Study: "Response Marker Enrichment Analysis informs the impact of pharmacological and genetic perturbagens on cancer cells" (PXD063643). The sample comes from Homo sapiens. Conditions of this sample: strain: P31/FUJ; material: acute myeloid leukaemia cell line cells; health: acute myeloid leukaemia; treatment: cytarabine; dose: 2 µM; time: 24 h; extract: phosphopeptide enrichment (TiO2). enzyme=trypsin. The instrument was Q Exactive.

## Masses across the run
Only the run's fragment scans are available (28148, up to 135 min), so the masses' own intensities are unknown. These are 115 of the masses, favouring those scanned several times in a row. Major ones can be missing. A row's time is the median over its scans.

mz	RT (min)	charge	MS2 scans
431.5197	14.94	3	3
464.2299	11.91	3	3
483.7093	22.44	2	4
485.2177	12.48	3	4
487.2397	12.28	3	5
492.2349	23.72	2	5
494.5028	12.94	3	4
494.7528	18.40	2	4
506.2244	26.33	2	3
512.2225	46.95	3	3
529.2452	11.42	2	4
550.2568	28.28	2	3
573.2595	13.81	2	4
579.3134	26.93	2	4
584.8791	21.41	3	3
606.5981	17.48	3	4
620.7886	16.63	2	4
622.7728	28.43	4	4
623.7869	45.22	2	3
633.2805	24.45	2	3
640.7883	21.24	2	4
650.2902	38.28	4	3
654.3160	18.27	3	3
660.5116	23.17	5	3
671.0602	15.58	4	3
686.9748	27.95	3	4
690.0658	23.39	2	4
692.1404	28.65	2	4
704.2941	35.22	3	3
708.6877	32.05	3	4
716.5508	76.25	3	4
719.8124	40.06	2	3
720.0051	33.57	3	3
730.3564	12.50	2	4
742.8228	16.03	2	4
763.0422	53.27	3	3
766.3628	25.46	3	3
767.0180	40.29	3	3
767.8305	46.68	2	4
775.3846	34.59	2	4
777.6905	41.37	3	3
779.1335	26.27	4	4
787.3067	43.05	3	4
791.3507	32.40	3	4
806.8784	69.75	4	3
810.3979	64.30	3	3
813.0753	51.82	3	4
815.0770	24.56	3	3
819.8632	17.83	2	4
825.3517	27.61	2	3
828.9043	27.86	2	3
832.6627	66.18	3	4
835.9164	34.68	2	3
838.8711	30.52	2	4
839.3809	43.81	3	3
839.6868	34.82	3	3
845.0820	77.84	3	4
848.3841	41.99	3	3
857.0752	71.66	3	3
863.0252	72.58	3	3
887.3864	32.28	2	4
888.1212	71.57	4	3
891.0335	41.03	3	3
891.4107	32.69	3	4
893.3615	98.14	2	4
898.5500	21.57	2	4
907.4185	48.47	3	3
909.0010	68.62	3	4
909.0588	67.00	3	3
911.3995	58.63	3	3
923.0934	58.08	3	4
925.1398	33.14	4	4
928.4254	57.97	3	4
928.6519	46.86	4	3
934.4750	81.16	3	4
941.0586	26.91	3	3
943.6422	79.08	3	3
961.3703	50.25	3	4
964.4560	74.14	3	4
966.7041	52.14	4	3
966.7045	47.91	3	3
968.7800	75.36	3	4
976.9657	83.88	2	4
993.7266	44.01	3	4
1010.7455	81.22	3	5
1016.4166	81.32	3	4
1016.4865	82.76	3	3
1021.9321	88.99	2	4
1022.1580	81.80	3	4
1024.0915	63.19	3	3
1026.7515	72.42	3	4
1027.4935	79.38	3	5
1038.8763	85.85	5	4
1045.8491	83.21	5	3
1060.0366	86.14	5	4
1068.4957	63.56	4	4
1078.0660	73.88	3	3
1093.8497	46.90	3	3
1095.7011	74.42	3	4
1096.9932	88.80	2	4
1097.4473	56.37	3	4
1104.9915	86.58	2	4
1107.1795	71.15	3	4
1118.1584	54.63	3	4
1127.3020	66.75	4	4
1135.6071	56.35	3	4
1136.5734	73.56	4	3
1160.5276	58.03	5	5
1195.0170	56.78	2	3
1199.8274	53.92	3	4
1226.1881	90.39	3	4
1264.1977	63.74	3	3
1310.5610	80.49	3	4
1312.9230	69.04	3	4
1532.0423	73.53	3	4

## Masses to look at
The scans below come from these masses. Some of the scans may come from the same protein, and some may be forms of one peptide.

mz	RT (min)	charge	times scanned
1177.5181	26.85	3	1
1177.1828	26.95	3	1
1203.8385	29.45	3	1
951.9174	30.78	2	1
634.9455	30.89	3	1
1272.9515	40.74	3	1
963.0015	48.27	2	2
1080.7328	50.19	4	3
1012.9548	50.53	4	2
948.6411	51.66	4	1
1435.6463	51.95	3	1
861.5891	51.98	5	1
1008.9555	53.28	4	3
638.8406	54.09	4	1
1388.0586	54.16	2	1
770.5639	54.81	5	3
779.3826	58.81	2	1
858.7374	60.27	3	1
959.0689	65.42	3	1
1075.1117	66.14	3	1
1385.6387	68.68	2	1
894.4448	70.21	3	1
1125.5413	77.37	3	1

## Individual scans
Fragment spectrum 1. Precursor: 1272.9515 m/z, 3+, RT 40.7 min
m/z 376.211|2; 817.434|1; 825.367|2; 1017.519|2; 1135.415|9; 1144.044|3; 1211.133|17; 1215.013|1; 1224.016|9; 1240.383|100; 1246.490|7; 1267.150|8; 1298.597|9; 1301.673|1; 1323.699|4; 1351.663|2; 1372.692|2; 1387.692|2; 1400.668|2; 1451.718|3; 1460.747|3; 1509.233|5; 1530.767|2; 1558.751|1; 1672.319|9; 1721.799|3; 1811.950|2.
Call: SLDGAAAVDSADRS[Phospho]PRPTSAPAITQGQVAEGGVLDASAK, probability 85%
From: Protein 4.1 (EPB41, P11171)
Ion assignments:
1211.13  y25 2+
1672.32  b35-H3PO4 2+
1298.60  b14-H3PO4
1509.23  y30 2+
1323.70  y27-H3PO4 2+
1451.72  b30-H3PO4 2+
1144.04  b23 2+
1372.69  y27 2+
1530.77  y16
1811.95  y19
1017.52  y11
825.37  b16 2+
1351.66  b28-H3PO4 2+
1400.67  b28 2+
1301.67  y14
817.43  y9

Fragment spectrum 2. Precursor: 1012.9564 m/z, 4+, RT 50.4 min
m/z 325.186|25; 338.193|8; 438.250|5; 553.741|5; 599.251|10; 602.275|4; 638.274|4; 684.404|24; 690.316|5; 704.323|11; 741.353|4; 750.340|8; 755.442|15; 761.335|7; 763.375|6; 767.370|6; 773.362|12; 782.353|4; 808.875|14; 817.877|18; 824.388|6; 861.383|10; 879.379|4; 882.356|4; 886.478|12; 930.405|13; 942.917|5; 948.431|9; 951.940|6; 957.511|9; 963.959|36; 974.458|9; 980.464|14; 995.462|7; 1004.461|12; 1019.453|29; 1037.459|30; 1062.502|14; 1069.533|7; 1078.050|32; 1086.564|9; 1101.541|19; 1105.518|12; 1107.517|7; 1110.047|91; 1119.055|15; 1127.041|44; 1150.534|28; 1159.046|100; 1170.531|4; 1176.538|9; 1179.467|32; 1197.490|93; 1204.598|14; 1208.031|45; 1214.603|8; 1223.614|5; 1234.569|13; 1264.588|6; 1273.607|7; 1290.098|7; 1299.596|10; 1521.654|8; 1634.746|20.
Call: EGPTDHLESAC[Carbamidomethyl]PLNLPLQNNHTAADM[Oxidation]YLS[Phospho]PVRS[Phospho]PK, probability 40% or EGPTDHLESAC[Carbamidomethyl]PLNLPLQNNHT[Phospho]AADM[Oxidation]YLSPVRS[Phospho]PK, probability 25% or EGPTDHLESAC[Carbamidomethyl]PLNLPLQNNHTAADM[Oxidation]Y[Phospho]LSPVRS[Phospho]PK, probability 15% or EGPTDHLESAC[Carbamidomethyl]PLNLPLQNNHT[Phospho]AADM[Oxidation]YLS[Phospho]PVRSPK, probability 5%
From: Retinoblastoma-associated protein (RB1, P06400)
Ion assignments for the first candidate:
1159.05  y20-H3PO4 2+
1197.49  b11
1208.03  y20 2+
1179.47  b11-H2O
1037.46  b10
1019.45  b10-H2O
325.19  internal PLN
1634.75  b15
817.88  b15 2+
808.88  b15-H2O 2+
704.32  b13 2+
861.38  b8-H2O
599.25  b11 2+
948.43  b26 3+
1521.65  b14
750.34  b7
761.34  b14 2+
1264.59  y21 2+
763.38  y6
879.38  b8

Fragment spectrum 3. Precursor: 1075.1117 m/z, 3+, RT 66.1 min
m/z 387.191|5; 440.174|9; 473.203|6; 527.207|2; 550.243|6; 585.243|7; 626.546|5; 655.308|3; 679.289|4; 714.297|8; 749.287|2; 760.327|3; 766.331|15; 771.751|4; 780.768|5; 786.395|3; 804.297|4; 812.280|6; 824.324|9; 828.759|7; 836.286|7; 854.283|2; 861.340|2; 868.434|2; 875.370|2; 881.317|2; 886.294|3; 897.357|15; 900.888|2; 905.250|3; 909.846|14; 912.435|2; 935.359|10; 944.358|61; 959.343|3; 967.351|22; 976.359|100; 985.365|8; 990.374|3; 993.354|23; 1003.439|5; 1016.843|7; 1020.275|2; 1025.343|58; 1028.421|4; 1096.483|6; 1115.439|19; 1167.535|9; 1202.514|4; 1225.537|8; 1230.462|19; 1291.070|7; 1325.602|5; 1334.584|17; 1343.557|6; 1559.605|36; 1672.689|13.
Call: TSSEAS[Phospho]MDAAYLDKISELDSMMSESDNSK isolated at M+1, probability 35% or TSS[Phospho]EASMDAAYLDKISELDSMMSESDNSK isolated at M+1, probability 25% or TS[Phospho]SEASMDAAYLDKISELDSMMSESDNSK isolated at M+1, probability 15% or T[Phospho]SSEASMDAAYLDKISELDSMMSESDNSK isolated at M+1, probability 10%
From: ORC ubiquitin ligase 1 (OBI1, Q5W0B1)
Ion assignments for the first candidate:
1559.61  y14
1115.44  y10
1230.46  y11
897.36  y8
766.33  y7
1672.69  y15
1167.54  y21 2+
440.17  y8-H2O 2+
550.24  y5
1096.48  y19 2+
1343.56  y12
679.29  y6
1028.42  y9
900.89  y16 2+
749.29  y7-NH3

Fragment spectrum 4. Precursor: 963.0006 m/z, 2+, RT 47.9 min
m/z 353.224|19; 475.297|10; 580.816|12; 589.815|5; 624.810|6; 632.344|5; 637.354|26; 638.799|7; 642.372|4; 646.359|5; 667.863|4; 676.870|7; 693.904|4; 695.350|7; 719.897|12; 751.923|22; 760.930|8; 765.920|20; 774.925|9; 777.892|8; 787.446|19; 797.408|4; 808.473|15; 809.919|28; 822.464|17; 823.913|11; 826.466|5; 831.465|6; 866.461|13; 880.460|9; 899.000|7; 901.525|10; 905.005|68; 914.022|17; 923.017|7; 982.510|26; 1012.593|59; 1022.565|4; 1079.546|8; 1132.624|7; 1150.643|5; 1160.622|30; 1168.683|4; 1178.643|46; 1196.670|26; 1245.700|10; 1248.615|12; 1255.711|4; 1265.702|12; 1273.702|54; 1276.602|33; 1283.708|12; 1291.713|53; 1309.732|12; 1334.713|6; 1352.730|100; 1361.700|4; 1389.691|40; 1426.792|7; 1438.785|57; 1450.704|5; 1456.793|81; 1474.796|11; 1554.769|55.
Call: GVTIPYRPKPSSS[Phospho]PVIF, probability 95%
From: Poly(rC)-binding protein 2 (PCBP2, Q15366)
Ion assignments:
1352.73  b13-H3PO4
1456.79  y13-H3PO4
1012.59  b9
1554.77  y13
1196.67  b11
787.45  b7
353.22  b4-H2O
914.02  parent-H3PO4 2+
1283.71  b12
1265.70  b12-H2O
823.91  b15 2+
475.30  y4
880.46  b16 2+
774.93  b15-H3PO4 2+
777.89  y13 2+
676.87  b13-H3PO4 2+
831.47  b16-H3PO4 2+
1450.70  b13
642.37  internal PYRPK
1255.71  a12
1168.68  a11

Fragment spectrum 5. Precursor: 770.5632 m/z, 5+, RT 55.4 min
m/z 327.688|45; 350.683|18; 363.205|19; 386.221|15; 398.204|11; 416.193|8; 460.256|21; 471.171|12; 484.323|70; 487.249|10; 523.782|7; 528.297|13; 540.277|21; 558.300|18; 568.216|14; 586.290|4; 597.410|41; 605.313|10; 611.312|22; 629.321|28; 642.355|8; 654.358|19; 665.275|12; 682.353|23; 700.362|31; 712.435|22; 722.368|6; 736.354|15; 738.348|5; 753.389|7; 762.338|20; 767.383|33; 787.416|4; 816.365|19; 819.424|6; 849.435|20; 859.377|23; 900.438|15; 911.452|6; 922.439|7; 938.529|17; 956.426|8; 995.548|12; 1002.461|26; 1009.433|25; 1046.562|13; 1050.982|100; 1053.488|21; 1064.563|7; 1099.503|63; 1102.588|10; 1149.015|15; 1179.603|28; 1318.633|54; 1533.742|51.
Call: TAATAAAAAAEPPAPPPPPPPEEDPEQDS[Phospho]GPEDLPLVR, probability 90%
From: Retinoblastoma-associated protein (RB1, P06400)
Ion assignments:
1050.98  y19-H3PO4 2+
484.32  y4
1099.50  y20-H3PO4 2+
1533.74  y14-H3PO4
597.41  y5
767.38  y14-H3PO4 2+
700.36  b9
1179.60  y11-H3PO4
629.32  b8
1002.46  y18-H3PO4 2+
682.35  b9-H2O
712.44  y6
611.31  b8-H2O
540.28  b7-H2O
460.26  internal PPAPP
816.37  y14 2+
938.53  y8
900.44  b11
665.28  internal PPPEED
471.17  internal PEED
995.55  y9
398.20  b5-H2O
487.25  b6
753.39  b10-H2O
1064.56  y10-H3PO4

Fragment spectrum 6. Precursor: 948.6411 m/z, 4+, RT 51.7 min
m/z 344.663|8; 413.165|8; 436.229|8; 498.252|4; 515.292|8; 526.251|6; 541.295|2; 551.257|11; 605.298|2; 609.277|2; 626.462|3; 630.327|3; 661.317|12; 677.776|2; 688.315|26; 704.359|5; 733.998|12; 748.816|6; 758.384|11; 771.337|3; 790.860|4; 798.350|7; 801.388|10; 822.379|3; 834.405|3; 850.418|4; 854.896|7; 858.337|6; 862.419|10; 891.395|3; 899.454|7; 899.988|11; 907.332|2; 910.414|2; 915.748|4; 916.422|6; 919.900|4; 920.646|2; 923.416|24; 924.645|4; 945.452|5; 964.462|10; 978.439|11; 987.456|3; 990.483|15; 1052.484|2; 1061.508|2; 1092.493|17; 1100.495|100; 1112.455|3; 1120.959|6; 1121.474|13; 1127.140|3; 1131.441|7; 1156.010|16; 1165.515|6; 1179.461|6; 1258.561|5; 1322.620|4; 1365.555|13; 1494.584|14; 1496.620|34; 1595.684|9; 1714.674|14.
Call: WKGYDS[Phospho]EDDTWEPEQHLVNC[Carbamidomethyl]EEYIHDFNR, probability 55% or WKGYDSEDDT[Phospho]WEPEQHLVNC[Carbamidomethyl]EEYIHDFNR, probability 35%
From: Chromodomain Y-like protein (CDYL, Q9Y232)
Ion assignments for the first candidate:
1100.50  y17 2+
1496.62  y11
688.32  y5
923.42  y14 2+
1156.01  y18-H2O 2+
1494.58  b12-H3PO4
1365.56  b11-H3PO4
734.00  y17 3+
978.44  y15-H2O 2+
551.26  y4
964.46  y7
801.39  y6
1595.68  y12
436.23  y3
344.66  y5 2+
854.90  y13 2+
798.35  y12 2+
1179.46  b10-H3PO4
748.82  y11 2+
987.46  y15 2+

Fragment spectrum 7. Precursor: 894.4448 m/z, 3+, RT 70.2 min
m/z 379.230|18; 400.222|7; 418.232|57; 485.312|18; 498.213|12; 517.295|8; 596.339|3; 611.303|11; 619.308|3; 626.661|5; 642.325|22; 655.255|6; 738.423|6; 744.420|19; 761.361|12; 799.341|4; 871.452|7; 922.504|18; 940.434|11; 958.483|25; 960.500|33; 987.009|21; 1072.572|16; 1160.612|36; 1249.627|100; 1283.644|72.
Call: IS[Phospho]DAELEAELEKLSLSEGGLVPSSK, probability 90%
From: Charged multivesicular body protein 7 (CHMP7, Q8WUX9)
Ion assignments:
418.23  y4
1160.61  y12
960.50  y10
987.01  y19 2+
744.42  y8
922.50  y18 2+
498.21  b5-H3PO4
761.36  b13 2+
940.43  b9-H3PO4
611.30  b6-H3PO4
517.30  y5
400.22  y4-H2O

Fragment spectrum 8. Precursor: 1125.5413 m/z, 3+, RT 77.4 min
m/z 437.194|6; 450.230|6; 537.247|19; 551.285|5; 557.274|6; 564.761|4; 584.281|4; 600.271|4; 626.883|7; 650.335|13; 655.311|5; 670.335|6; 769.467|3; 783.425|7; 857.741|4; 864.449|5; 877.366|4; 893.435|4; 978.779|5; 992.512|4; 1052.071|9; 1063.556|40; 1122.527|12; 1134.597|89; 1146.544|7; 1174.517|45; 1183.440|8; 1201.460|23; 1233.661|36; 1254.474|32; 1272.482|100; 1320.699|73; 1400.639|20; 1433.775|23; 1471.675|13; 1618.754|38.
Call: ERSMS[Phospho]ETGTAAAPGVSSELLSVAAQTLLSSDTK, probability 30% or ERS[Phospho]MSETGTAAAPGVSSELLSVAAQTLLSSDTK, probability 25% or ERSMSETGT[Phospho]AAAPGVSSELLSVAAQTLLSSDTK, probability 15% or ERSMSET[Phospho]GTAAAPGVSSELLSVAAQTLLSSDTK, probability 15%
From: Protein capicua homolog (CIC, Q96RK0)
Ion assignments for the first candidate:
1272.48  b12
1134.60  y11
1320.70  y13
1174.52  b12-H3PO4
1063.56  y10
1233.66  y12
1254.47  b12-H2O
1201.46  b11
1433.78  y14
537.25  y5
650.34  y6
1052.07  y21 2+
1183.44  b11-H2O
864.45  y8
992.51  y9

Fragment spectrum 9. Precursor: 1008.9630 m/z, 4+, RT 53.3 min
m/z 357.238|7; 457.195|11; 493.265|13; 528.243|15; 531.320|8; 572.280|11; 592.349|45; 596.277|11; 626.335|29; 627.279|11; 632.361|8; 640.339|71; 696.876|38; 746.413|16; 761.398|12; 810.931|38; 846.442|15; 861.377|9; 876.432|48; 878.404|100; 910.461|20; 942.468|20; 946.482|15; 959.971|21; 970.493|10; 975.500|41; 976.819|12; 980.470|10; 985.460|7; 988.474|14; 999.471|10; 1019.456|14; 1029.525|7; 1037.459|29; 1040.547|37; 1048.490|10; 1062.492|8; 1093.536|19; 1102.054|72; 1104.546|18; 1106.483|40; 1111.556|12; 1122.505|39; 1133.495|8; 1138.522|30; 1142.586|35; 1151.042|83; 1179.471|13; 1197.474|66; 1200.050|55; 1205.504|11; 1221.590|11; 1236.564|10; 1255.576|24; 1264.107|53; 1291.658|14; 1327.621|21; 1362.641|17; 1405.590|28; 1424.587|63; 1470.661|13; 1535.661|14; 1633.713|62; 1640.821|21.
Call: EGPTDHLESAC[Carbamidomethyl]PLNLPLQNNHTAADMY[Phospho]LS[Phospho]PVRSPK, probability 30% or EGPTDHLESAC[Carbamidomethyl]PLNLPLQNNHTAADMY[Phospho]LSPVRS[Phospho]PK, probability 15% or EGPTDHLESAC[Carbamidomethyl]PLNLPLQNNHTAADMYLS[Phospho]PVRS[Phospho]PK, probability 10%
From: Retinoblastoma-associated protein (RB1, P06400), if the peptide is right
Ion assignments for the first candidate:
1151.04  y20-H3PO4 2+
1197.47  b11
1633.71  y28-NH3 2+
1200.05  y20 2+
1037.46  b10
1255.58  b23 2+
946.48  y8-NH3
1535.66  b27 2+
1019.46  b10-H2O
1179.47  b11-H2O
999.47  y25 3+
861.38  b8-H2O

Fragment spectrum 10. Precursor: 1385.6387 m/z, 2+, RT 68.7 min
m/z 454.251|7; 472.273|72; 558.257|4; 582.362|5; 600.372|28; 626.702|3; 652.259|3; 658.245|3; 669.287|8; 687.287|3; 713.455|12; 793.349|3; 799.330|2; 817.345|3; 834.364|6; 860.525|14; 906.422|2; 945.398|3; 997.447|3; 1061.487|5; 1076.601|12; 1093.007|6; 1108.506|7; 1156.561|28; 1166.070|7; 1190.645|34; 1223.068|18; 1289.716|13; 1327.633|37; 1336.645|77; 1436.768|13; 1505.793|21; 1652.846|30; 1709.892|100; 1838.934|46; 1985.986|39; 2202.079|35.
Call: NIDQSEFEGFS[Phospho]FVNSEFLKPEVK, probability 99%
From: Isoform Beta-II of Protein kinase C beta type (PRKCB, P05771-2)
Ion assignments:
1709.89  y15-H3PO4
1336.65  parent-H3PO4 2+
472.27  y4
1838.93  y16-H3PO4
1985.99  y17-H3PO4
2202.08  y19-H3PO4
1190.65  y10
600.37  y5
1505.79  y13-H3PO4
860.53  y7
1436.77  y12
1289.72  y11
713.46  y6
1076.60  y9
669.29  b6-H2O
834.36  b7
582.36  y5-H2O
558.26  b5
945.40  b8-H2O
817.35  b7-NH3
687.29  b6

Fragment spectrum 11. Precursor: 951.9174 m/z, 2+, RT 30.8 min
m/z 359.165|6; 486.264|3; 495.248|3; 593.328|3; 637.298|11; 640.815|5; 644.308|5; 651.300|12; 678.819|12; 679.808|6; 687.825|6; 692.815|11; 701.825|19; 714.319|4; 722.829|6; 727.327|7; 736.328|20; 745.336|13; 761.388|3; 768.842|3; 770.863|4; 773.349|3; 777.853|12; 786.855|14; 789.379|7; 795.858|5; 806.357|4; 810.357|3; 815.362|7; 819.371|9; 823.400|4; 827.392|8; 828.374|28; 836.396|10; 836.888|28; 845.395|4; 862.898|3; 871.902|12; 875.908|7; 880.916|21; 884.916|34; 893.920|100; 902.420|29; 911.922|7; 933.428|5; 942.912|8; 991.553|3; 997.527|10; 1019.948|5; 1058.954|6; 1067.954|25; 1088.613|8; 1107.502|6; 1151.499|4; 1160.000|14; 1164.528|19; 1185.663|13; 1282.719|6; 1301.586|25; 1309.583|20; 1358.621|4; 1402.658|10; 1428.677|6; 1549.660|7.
Call: DSRPSFVGSSSGHTS[Phospho]TTL, probability 30% or DSRPSFVGSSSGHTSTT[Phospho]L, probability 25% or DSRPSFVGSSSGHT[Phospho]STTL, probability 20% or DSRPSFVGSSSGHTST[Phospho]TL, probability 20%
From: C-X-C chemokine receptor type 2 (CXCR2, P25025)
Ion assignments for the first candidate:
1301.59  b13
736.33  b15-H3PO4 2+
701.83  b14 2+
1164.53  b12
786.86  b16-H3PO4 2+
651.30  b13 2+
692.82  b14-H2O 2+
1402.66  b14
942.91  parent-H2O 2+
789.38  b7
1107.50  b11
359.17  b3
933.43  b9
761.39  a7

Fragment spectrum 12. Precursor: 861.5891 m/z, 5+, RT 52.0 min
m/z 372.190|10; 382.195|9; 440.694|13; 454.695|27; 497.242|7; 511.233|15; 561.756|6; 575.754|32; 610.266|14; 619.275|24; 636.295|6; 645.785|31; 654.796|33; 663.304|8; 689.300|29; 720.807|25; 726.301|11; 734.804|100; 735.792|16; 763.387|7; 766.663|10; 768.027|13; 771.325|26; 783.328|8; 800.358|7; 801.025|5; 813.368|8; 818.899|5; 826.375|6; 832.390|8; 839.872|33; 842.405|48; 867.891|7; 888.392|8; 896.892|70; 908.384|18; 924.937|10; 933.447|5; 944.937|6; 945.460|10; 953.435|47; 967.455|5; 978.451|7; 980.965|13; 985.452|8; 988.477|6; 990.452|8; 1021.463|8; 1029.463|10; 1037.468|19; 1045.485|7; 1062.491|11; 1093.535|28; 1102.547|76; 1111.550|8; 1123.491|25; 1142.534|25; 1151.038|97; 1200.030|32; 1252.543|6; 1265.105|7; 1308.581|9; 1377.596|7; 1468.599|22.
Call: DREGPTDHLESAC[Carbamidomethyl]PLNLPLQNNHTAADMYLS[Phospho]PVRS[Phospho]PK, probability 70% or DREGPTDHLESAC[Carbamidomethyl]PLNLPLQNNHTAADMY[Phospho]LSPVRS[Phospho]PK, probability 10% or DREGPTDHLESAC[Carbamidomethyl]PLNLPLQNNHT[Phospho]AADMYLSPVRS[Phospho]PK, probability 5%
From: Retinoblastoma-associated protein (RB1, P06400)
Ion assignments for the first candidate:
734.80  b13 2+
1151.04  y20-H3PO4 2+
896.89  b16 2+
953.44  b17 2+
839.87  b15 2+
654.80  b12 2+
575.75  b10 2+
1200.03  y20 2+
645.79  b12-H2O 2+
454.70  b8 2+
771.33  b7
619.28  b11 2+
1468.60  b13
908.38  b8
511.23  b9 2+
610.27  b11-H2O 2+
726.30  b13-NH3 2+
924.94  y16-H3PO4 2+
382.20  y6 2+
1308.58  b12
888.39  b16-NH3 2+
1021.46  b9
783.33  b14 2+
832.39  y7-H3PO4
800.36  y20 3+
763.39  y6
867.89  y15-H3PO4 2+
944.94  b17-NH3 2+

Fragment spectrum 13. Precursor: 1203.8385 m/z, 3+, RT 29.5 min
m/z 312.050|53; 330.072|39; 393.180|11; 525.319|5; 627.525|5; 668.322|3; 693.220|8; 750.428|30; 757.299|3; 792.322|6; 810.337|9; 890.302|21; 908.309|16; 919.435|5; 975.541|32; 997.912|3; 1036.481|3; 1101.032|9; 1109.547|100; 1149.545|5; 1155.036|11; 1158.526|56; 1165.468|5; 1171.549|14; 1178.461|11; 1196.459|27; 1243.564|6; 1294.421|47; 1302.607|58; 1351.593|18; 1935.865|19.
Call: HS[Phospho]SVSDSQPC[Carbamidomethyl]EPPSVGTEYSQGAS[Phospho]PQPQHQLK, probability 20% or HSS[Phospho]VSDSQPC[Carbamidomethyl]EPPSVGTEYSQGAS[Phospho]PQPQHQLK, probability 15% or HSSVS[Phospho]DSQPC[Carbamidomethyl]EPPSVGTEYSQGAS[Phospho]PQPQHQLK, probability 10%
From: Homeobox protein cut-like 1 (CUX1, P39880), if the peptide is right
Ion assignments for the first candidate:
1109.55  y21-H3PO4 2+
1302.61  y24-H3PO4 2+
1158.53  y21 2+
1294.42  b11
975.54  y8
750.43  y6
1196.46  b11-H3PO4
890.30  b8-H2O
1935.87  y17
1351.59  y24 2+
908.31  b8
810.34  b8-H3PO4
693.22  b6
1149.55  y21-H2O 2+
919.44  y17-H3PO4 2+
525.32  y4

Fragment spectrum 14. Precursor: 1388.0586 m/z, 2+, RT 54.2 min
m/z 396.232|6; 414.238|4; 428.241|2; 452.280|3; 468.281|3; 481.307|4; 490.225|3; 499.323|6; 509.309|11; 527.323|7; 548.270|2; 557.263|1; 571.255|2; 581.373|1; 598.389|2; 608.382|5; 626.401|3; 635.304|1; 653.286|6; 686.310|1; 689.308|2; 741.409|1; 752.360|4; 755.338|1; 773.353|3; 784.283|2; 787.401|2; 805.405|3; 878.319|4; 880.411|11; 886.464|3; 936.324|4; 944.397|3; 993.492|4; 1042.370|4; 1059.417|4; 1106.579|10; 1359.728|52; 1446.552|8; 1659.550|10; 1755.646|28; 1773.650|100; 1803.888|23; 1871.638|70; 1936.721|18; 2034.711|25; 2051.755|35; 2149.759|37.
Call: GSLVGLVDYPDDEEEDEEEESS[Phospho]PR, probability 70% or GSLVGLVDYPDDEEEDEEEES[Phospho]SPR, probability 20%
From: Serine/threonine-protein phosphatase 4 regulatory subunit 3B (PPP4R3B, Q5MIZ7)
Ion assignments for the first candidate:
1773.65  y15-H3PO4
1871.64  y15
2149.76  y17
2051.76  y17-H3PO4
2034.71  y16
1936.72  y16-H3PO4
509.31  b6-H2O
1659.55  y13
1446.55  y12-H3PO4
527.32  b6
499.32  a6
396.23  b5-H2O
608.38  b7-H2O
1059.42  y9-H3PO4
1042.37  y8
936.32  y15 2+
414.24  b5
944.40  y8-H3PO4
886.46  b9-H2O
784.28  y6
686.31  y6-H3PO4
557.26  y5-H3PO4
741.41  b8

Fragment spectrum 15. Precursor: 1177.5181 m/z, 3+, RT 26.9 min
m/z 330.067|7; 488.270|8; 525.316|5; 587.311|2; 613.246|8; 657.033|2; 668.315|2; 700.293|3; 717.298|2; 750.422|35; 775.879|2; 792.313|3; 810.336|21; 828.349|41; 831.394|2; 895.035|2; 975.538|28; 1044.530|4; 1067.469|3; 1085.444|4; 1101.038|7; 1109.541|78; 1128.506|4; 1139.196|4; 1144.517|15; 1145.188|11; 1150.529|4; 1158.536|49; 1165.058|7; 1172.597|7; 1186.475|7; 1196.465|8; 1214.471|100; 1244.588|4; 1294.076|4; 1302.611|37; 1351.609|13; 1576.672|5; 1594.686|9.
Call: HSSVSDSQPC[Carbamidomethyl]EPPSVGTEYSQGAS[Phospho]PQPQHQLK isolated at M+1, probability 70% or HSSVSDSQPC[Carbamidomethyl]EPPSVGTEYS[Phospho]QGASPQPQHQLK isolated at M+1, probability 15%
From: Homeobox protein cut-like 1 (CUX1, P39880)
Ion assignments for the first candidate:
1214.47  b11
1109.54  y21-H3PO4 2+
1158.54  y21 2+
828.35  b8
1302.61  y24-H3PO4 2+
750.42  y6
975.54  y8
810.34  b8-H2O
1144.52  parent-H3PO4 3+
1351.61  y24 2+
1594.69  b15
1196.47  b11-H2O
613.25  b6
488.27  y8 2+
1172.60  y11-H3PO4
1186.48  a11
525.32  y4
1576.67  b15-H2O
1294.08  y23-H2O 2+
1085.44  b10
700.29  b7
775.88  y14-H3PO4 2+

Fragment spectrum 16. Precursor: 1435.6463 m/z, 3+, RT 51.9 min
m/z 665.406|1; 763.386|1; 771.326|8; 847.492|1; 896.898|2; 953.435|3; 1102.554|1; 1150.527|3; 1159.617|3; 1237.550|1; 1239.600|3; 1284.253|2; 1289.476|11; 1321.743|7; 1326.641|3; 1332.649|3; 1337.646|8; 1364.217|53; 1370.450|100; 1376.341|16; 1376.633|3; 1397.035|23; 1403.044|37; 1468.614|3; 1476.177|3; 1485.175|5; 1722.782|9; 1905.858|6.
Call: DREGPTDHLESAC[Carbamidomethyl]PLNLPLQNNHTAADMYLS[Phospho]PVRS[Phospho]PK isolated at M+1, probability 20% or DREGPTDHLESAC[Carbamidomethyl]PLNLPLQN[Deamidated]NHTAADMYLS[Phospho]PVRS[Phospho]PK, probability 15% or DREGPTDHLESAC[Carbamidomethyl]PLNLPLQNN[Deamidated]HTAADMYLS[Phospho]PVRS[Phospho]PK, probability 15%
From: Retinoblastoma-associated protein (RB1, P06400), if the peptide is right
Ion assignments for the first candidate:
771.33  b7
1905.86  b17
953.44  b17 2+
1150.53  b10
1239.60  y10-H3PO4
1468.61  b13
896.90  b16 2+
763.39  y6
1237.55  b11
665.41  y6-H3PO4

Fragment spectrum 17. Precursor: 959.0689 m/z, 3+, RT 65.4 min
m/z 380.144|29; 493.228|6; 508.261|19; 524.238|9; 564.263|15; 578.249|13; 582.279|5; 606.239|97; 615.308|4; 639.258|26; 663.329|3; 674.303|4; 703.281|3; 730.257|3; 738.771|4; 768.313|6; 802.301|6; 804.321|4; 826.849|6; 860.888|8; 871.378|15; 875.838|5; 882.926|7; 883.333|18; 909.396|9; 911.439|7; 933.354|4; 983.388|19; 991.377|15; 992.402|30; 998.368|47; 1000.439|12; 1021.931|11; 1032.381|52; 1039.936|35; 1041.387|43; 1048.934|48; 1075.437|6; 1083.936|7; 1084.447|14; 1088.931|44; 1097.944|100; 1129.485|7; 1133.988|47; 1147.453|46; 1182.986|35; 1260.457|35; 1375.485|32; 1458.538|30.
Call: GRS[Phospho]PQPPAEEDEDDFDDTLVAIDTY, probability 99%
From: Heterogeneous nuclear ribonucleoprotein U-like protein 1 (HNRNPUL1, Q9BUJ2)
Ion assignments:
1097.94  b19 2+
606.24  b5
1032.38  b18-H2O 2+
1048.93  b19-H3PO4 2+
1133.99  b21-H3PO4 2+
1147.45  b20 2+
1088.93  b19-H2O 2+
1041.39  b18 2+
1182.99  b21 2+
992.40  b18-H3PO4 2+
380.14  y3-H2O
508.26  b5-H3PO4
983.39  b9-NH3
564.26  y5-H2O
871.38  b8
578.25  a5
1000.44  b9
524.24  internal PPAEE
1129.49  b10
802.30  b14 2+
826.85  b15-H3PO4 2+
493.23  y4-H2O
582.28  y5
875.84  b15 2+
933.35  b16 2+
703.28  b6
663.33  y6-H2O

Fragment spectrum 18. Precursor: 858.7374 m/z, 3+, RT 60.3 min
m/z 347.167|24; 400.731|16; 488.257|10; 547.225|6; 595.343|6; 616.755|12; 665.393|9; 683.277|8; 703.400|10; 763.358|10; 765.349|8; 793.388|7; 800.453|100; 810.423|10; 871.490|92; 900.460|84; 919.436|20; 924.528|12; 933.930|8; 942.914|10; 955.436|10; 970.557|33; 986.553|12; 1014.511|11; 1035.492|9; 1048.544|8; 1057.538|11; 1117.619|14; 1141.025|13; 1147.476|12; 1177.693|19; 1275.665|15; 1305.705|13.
Call: FQALS[Phospho]MQSSPN[Deamidated]GQFVAPSDIQLK, probability 45% or FQALSMQSS[Phospho]PNGQFVAPSDIQLK isolated at M+1, probability 25% or FQALSMQS[Phospho]SPNGQFVAPSDIQLK isolated at M+1, probability 5% or FQALS[Phospho]MQSSPNGQFVAPSDIQLK isolated at M+1, probability 5%
From: Zinc finger MYM-type protein 2 (ZMYM2, Q9UBW7)
Ion assignments for the first candidate:
800.45  y7
871.49  y8
970.56  y9
400.73  y7 2+
1117.62  y10
1141.03  y21-H2O 2+
703.40  y6

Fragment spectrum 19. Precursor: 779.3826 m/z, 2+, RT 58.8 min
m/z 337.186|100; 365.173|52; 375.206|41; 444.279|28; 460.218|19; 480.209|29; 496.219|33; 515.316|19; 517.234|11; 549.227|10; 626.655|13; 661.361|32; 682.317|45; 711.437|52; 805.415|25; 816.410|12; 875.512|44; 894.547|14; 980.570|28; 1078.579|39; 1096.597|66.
Call: [Gln->pyro-Glu]-QPGVDSLS[Phospho]PVASLPK, probability 55% or [Gln->pyro-Glu]-QPGVDS[Phospho]LSPVASLPK, probability 35%
From: Zinc finger MYM-type protein 2 (ZMYM2, Q9UBW7)
Ion assignments for the first candidate:
711.44  y7
480.21  b5
444.28  y4
980.57  y10-H3PO4
515.32  y5
549.23  b6-H2O

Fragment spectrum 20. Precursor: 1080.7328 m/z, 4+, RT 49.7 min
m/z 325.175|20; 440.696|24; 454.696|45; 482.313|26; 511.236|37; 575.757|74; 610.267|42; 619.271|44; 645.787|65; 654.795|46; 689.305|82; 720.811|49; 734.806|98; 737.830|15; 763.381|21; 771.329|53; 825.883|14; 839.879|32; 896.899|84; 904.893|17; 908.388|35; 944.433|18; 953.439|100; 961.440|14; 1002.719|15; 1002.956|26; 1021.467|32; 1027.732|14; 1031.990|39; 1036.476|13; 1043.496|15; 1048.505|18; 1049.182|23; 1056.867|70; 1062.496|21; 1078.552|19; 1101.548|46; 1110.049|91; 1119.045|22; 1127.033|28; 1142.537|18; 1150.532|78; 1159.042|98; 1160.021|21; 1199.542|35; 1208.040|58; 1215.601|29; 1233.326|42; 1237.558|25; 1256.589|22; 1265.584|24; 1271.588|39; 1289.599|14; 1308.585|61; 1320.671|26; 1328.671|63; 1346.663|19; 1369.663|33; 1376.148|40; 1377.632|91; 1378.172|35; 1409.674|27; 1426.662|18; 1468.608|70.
Call: DREGPTDHLESAC[Carbamidomethyl]PLNLPLQNNHT[Phospho]AADM[Oxidation]YLSPVRS[Phospho]PK, probability 40% or DREGPTDHLESAC[Carbamidomethyl]PLNLPLQNNHTAADM[Oxidation]YLS[Phospho]PVRS[Phospho]PK, probability 30% or DREGPTDHLESAC[Carbamidomethyl]PLNLPLQNNHT[Phospho]AADM[Oxidation]YLS[Phospho]PVRSPK, probability 5% or DREGPTDHLESAC[Carbamidomethyl]PLNLPLQNNHTAADM[Oxidation]Y[Phospho]LSPVRS[Phospho]PK, probability 5%
From: Retinoblastoma-associated protein (RB1, P06400)
Ion assignments for the first candidate:
953.44  b17 2+
1159.04  y20-H3PO4 2+
734.81  b13 2+
896.90  b16 2+
1150.53  b10
575.76  b10 2+
1468.61  b13
645.79  b12-H2O 2+
1308.59  b12
1208.04  y20 2+
771.33  b7
654.80  b12 2+
454.70  b8 2+
619.27  b11 2+
610.27  b11-H2O 2+
511.24  b9 2+
1199.54  y20-NH3 2+
908.39  b8
1021.47  b9
839.88  b15 2+
1215.60  y21-H3PO4 2+
1237.56  b11
1256.59  y10-NH3
763.38  y6
1426.66  y24 2+
944.43  b17-H2O 2+

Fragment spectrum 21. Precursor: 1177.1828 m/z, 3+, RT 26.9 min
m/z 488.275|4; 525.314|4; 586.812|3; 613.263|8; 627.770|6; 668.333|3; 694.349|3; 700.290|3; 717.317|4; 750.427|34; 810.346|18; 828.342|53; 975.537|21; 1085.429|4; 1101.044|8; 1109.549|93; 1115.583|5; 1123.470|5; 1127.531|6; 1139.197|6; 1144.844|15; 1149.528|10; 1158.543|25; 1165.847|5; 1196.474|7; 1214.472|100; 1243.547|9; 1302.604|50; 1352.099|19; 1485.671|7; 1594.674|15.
Call: HSSVSDSQPC[Carbamidomethyl]EPPSVGTEYSQGAS[Phospho]PQPQHQLK, probability 85%
From: Homeobox protein cut-like 1 (CUX1, P39880)
Ion assignments:
1214.47  b11
1109.55  y21-H3PO4 2+
828.34  b8
1302.60  y24-H3PO4 2+
750.43  y6
1158.54  y21 2+
975.54  y8
810.35  b8-H2O
1594.67  b15
1149.53  y21-H2O 2+
613.26  b6
1196.47  b11-H2O
1485.67  y13
1115.58  y10-H3PO4
488.28  y8 2+
525.31  y4
1085.43  b10
700.29  b7
586.81  y11-H3PO4 2+
694.35  y13-H3PO4 2+

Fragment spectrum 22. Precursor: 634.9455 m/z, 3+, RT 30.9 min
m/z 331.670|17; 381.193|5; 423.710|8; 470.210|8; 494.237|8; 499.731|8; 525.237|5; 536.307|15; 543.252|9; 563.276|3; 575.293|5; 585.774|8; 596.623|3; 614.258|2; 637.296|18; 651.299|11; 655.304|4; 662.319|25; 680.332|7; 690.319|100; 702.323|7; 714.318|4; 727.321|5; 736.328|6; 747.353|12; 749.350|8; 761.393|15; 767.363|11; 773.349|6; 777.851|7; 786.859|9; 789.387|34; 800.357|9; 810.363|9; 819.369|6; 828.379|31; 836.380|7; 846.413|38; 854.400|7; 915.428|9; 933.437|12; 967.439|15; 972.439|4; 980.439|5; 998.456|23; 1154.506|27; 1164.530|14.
Call: DSRPSFVGSSSGHTS[Phospho]TTL, probability 50% or DSRPSFVGSSSGHT[Phospho]STTL, probability 30% or DSRPSFVGSSSGHTST[Phospho]TL, probability 10%
From: C-X-C chemokine receptor type 2 (CXCR2, P25025)
Ion assignments for the first candidate:
690.32  b6
846.41  b8
789.39  b7
761.39  a7
1164.53  b12
933.44  b9
651.30  b13 2+
915.43  b9-H2O
543.25  b5
786.86  b16-H3PO4 2+
423.71  b8 2+
736.33  b15-H3PO4 2+
525.24  b5-H2O

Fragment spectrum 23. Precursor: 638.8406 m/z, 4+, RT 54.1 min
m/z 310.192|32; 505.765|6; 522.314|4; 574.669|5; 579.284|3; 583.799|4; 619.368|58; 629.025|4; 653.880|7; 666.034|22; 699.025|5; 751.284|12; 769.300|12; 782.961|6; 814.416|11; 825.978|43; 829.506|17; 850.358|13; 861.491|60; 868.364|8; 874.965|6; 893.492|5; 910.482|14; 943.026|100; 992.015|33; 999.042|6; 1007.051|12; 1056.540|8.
Call: TNILQYASTRPPTLS[Phospho]PIPHIPR, probability 75% or TNILQYASTRPPT[Phospho]LSPIPHIPR, probability 10%
From: Retinoblastoma-associated protein (RB1, P06400)
Ion assignments for the first candidate:
943.03  y17-H3PO4 2+
861.49  y16-H3PO4 2+
619.37  y5
825.98  y15-H3PO4 2+
992.02  y17 2+
829.51  y7
910.48  y16 2+
1007.05  y18-H3PO4 2+
653.88  y12-H3PO4 2+
874.97  y15 2+
522.31  y4

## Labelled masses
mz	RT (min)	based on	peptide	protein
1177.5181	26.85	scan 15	HSSVSDSQPC[Carbamidomethyl]EPPSVGTEYSQGAS[Phospho]PQPQHQLK isolated at M+1 (site uncertain)	CUX1
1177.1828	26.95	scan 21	HSSVSDSQPC[Carbamidomethyl]EPPSVGTEYSQGAS[Phospho]PQPQHQLK	CUX1
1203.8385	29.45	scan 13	HS[Phospho]SVSDSQPC[Carbamidomethyl]EPPSVGTEYSQGAS[Phospho]PQPQHQLK (only a guess)	CUX1, if the peptide is right
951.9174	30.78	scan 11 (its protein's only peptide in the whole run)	DSRPSFVGSSSGHTS[Phospho]TTL (site uncertain)	CXCR2 (rests on one peptide)
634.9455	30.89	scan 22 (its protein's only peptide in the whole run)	DSRPSFVGSSSGHTS[Phospho]TTL (site uncertain)	CXCR2 (rests on one peptide)
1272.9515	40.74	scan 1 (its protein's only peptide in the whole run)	SLDGAAAVDSADRS[Phospho]PRPTSAPAITQGQVAEGGVLDASAK	EPB41 (rests on one peptide)
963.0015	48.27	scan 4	GVTIPYRPKPSSS[Phospho]PVIF	PCBP2
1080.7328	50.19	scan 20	DREGPTDHLESAC[Carbamidomethyl]PLNLPLQNNHT[Phospho]AADM[Oxidation]YLSPVRS[Phospho]PK (site uncertain)	RB1
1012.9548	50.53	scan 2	EGPTDHLESAC[Carbamidomethyl]PLNLPLQNNHTAADM[Oxidation]YLS[Phospho]PVRS[Phospho]PK (site uncertain)	RB1
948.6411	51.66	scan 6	WKGYDS[Phospho]EDDTWEPEQHLVNC[Carbamidomethyl]EEYIHDFNR (site uncertain)	CDYL
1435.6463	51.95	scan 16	DREGPTDHLESAC[Carbamidomethyl]PLNLPLQNNHTAADMYLS[Phospho]PVRS[Phospho]PK isolated at M+1 (only a guess)	RB1, if the peptide is right
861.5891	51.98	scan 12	DREGPTDHLESAC[Carbamidomethyl]PLNLPLQNNHTAADMYLS[Phospho]PVRS[Phospho]PK (site uncertain)	RB1
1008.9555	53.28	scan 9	EGPTDHLESAC[Carbamidomethyl]PLNLPLQNNHTAADMY[Phospho]LS[Phospho]PVRSPK (only a guess)	RB1, if the peptide is right
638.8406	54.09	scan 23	TNILQYASTRPPTLS[Phospho]PIPHIPR (site uncertain)	RB1
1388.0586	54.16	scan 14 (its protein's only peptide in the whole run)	GSLVGLVDYPDDEEEDEEEESS[Phospho]PR (site uncertain)	PPP4R3B (rests on one peptide)
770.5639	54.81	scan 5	TAATAAAAAAEPPAPPPPPPPEEDPEQDS[Phospho]GPEDLPLVR	RB1
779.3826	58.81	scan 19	[Gln->pyro-Glu]-QPGVDSLS[Phospho]PVASLPK (site uncertain)	ZMYM2
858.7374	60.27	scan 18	FQALS[Phospho]MQSSPN[Deamidated]GQFVAPSDIQLK (modification uncertain)	ZMYM2
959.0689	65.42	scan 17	GRS[Phospho]PQPPAEEDEDDFDDTLVAIDTY	HNRNPUL1
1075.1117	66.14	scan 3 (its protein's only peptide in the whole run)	TSSEAS[Phospho]MDAAYLDKISELDSMMSESDNSK isolated at M+1 (site uncertain)	OBI1 (rests on one peptide)
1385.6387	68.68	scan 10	NIDQSEFEGFS[Phospho]FVNSEFLKPEVK	PRKCB
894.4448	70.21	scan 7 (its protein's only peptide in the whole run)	IS[Phospho]DAELEAELEKLSLSEGGLVPSSK	CHMP7 (rests on one peptide)
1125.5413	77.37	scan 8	ERSMS[Phospho]ETGTAAAPGVSSELLSVAAQTLLSSDTK (site uncertain)	CIC

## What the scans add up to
- Scans 2, 5, 12, 20 and 23: 4 peptides of Retinoblastoma-associated protein (RB1, P06400). These scans cover residues 9-46, 578-614 and 766-787 of its 928 residues. Scans 9 and 16 may belong here too.
- Scans 18 and 19: 2 peptides of Zinc finger MYM-type protein 2 (ZMYM2, Q9UBW7). These scans cover residues 298-312 and 616-638 of its 1377 residues.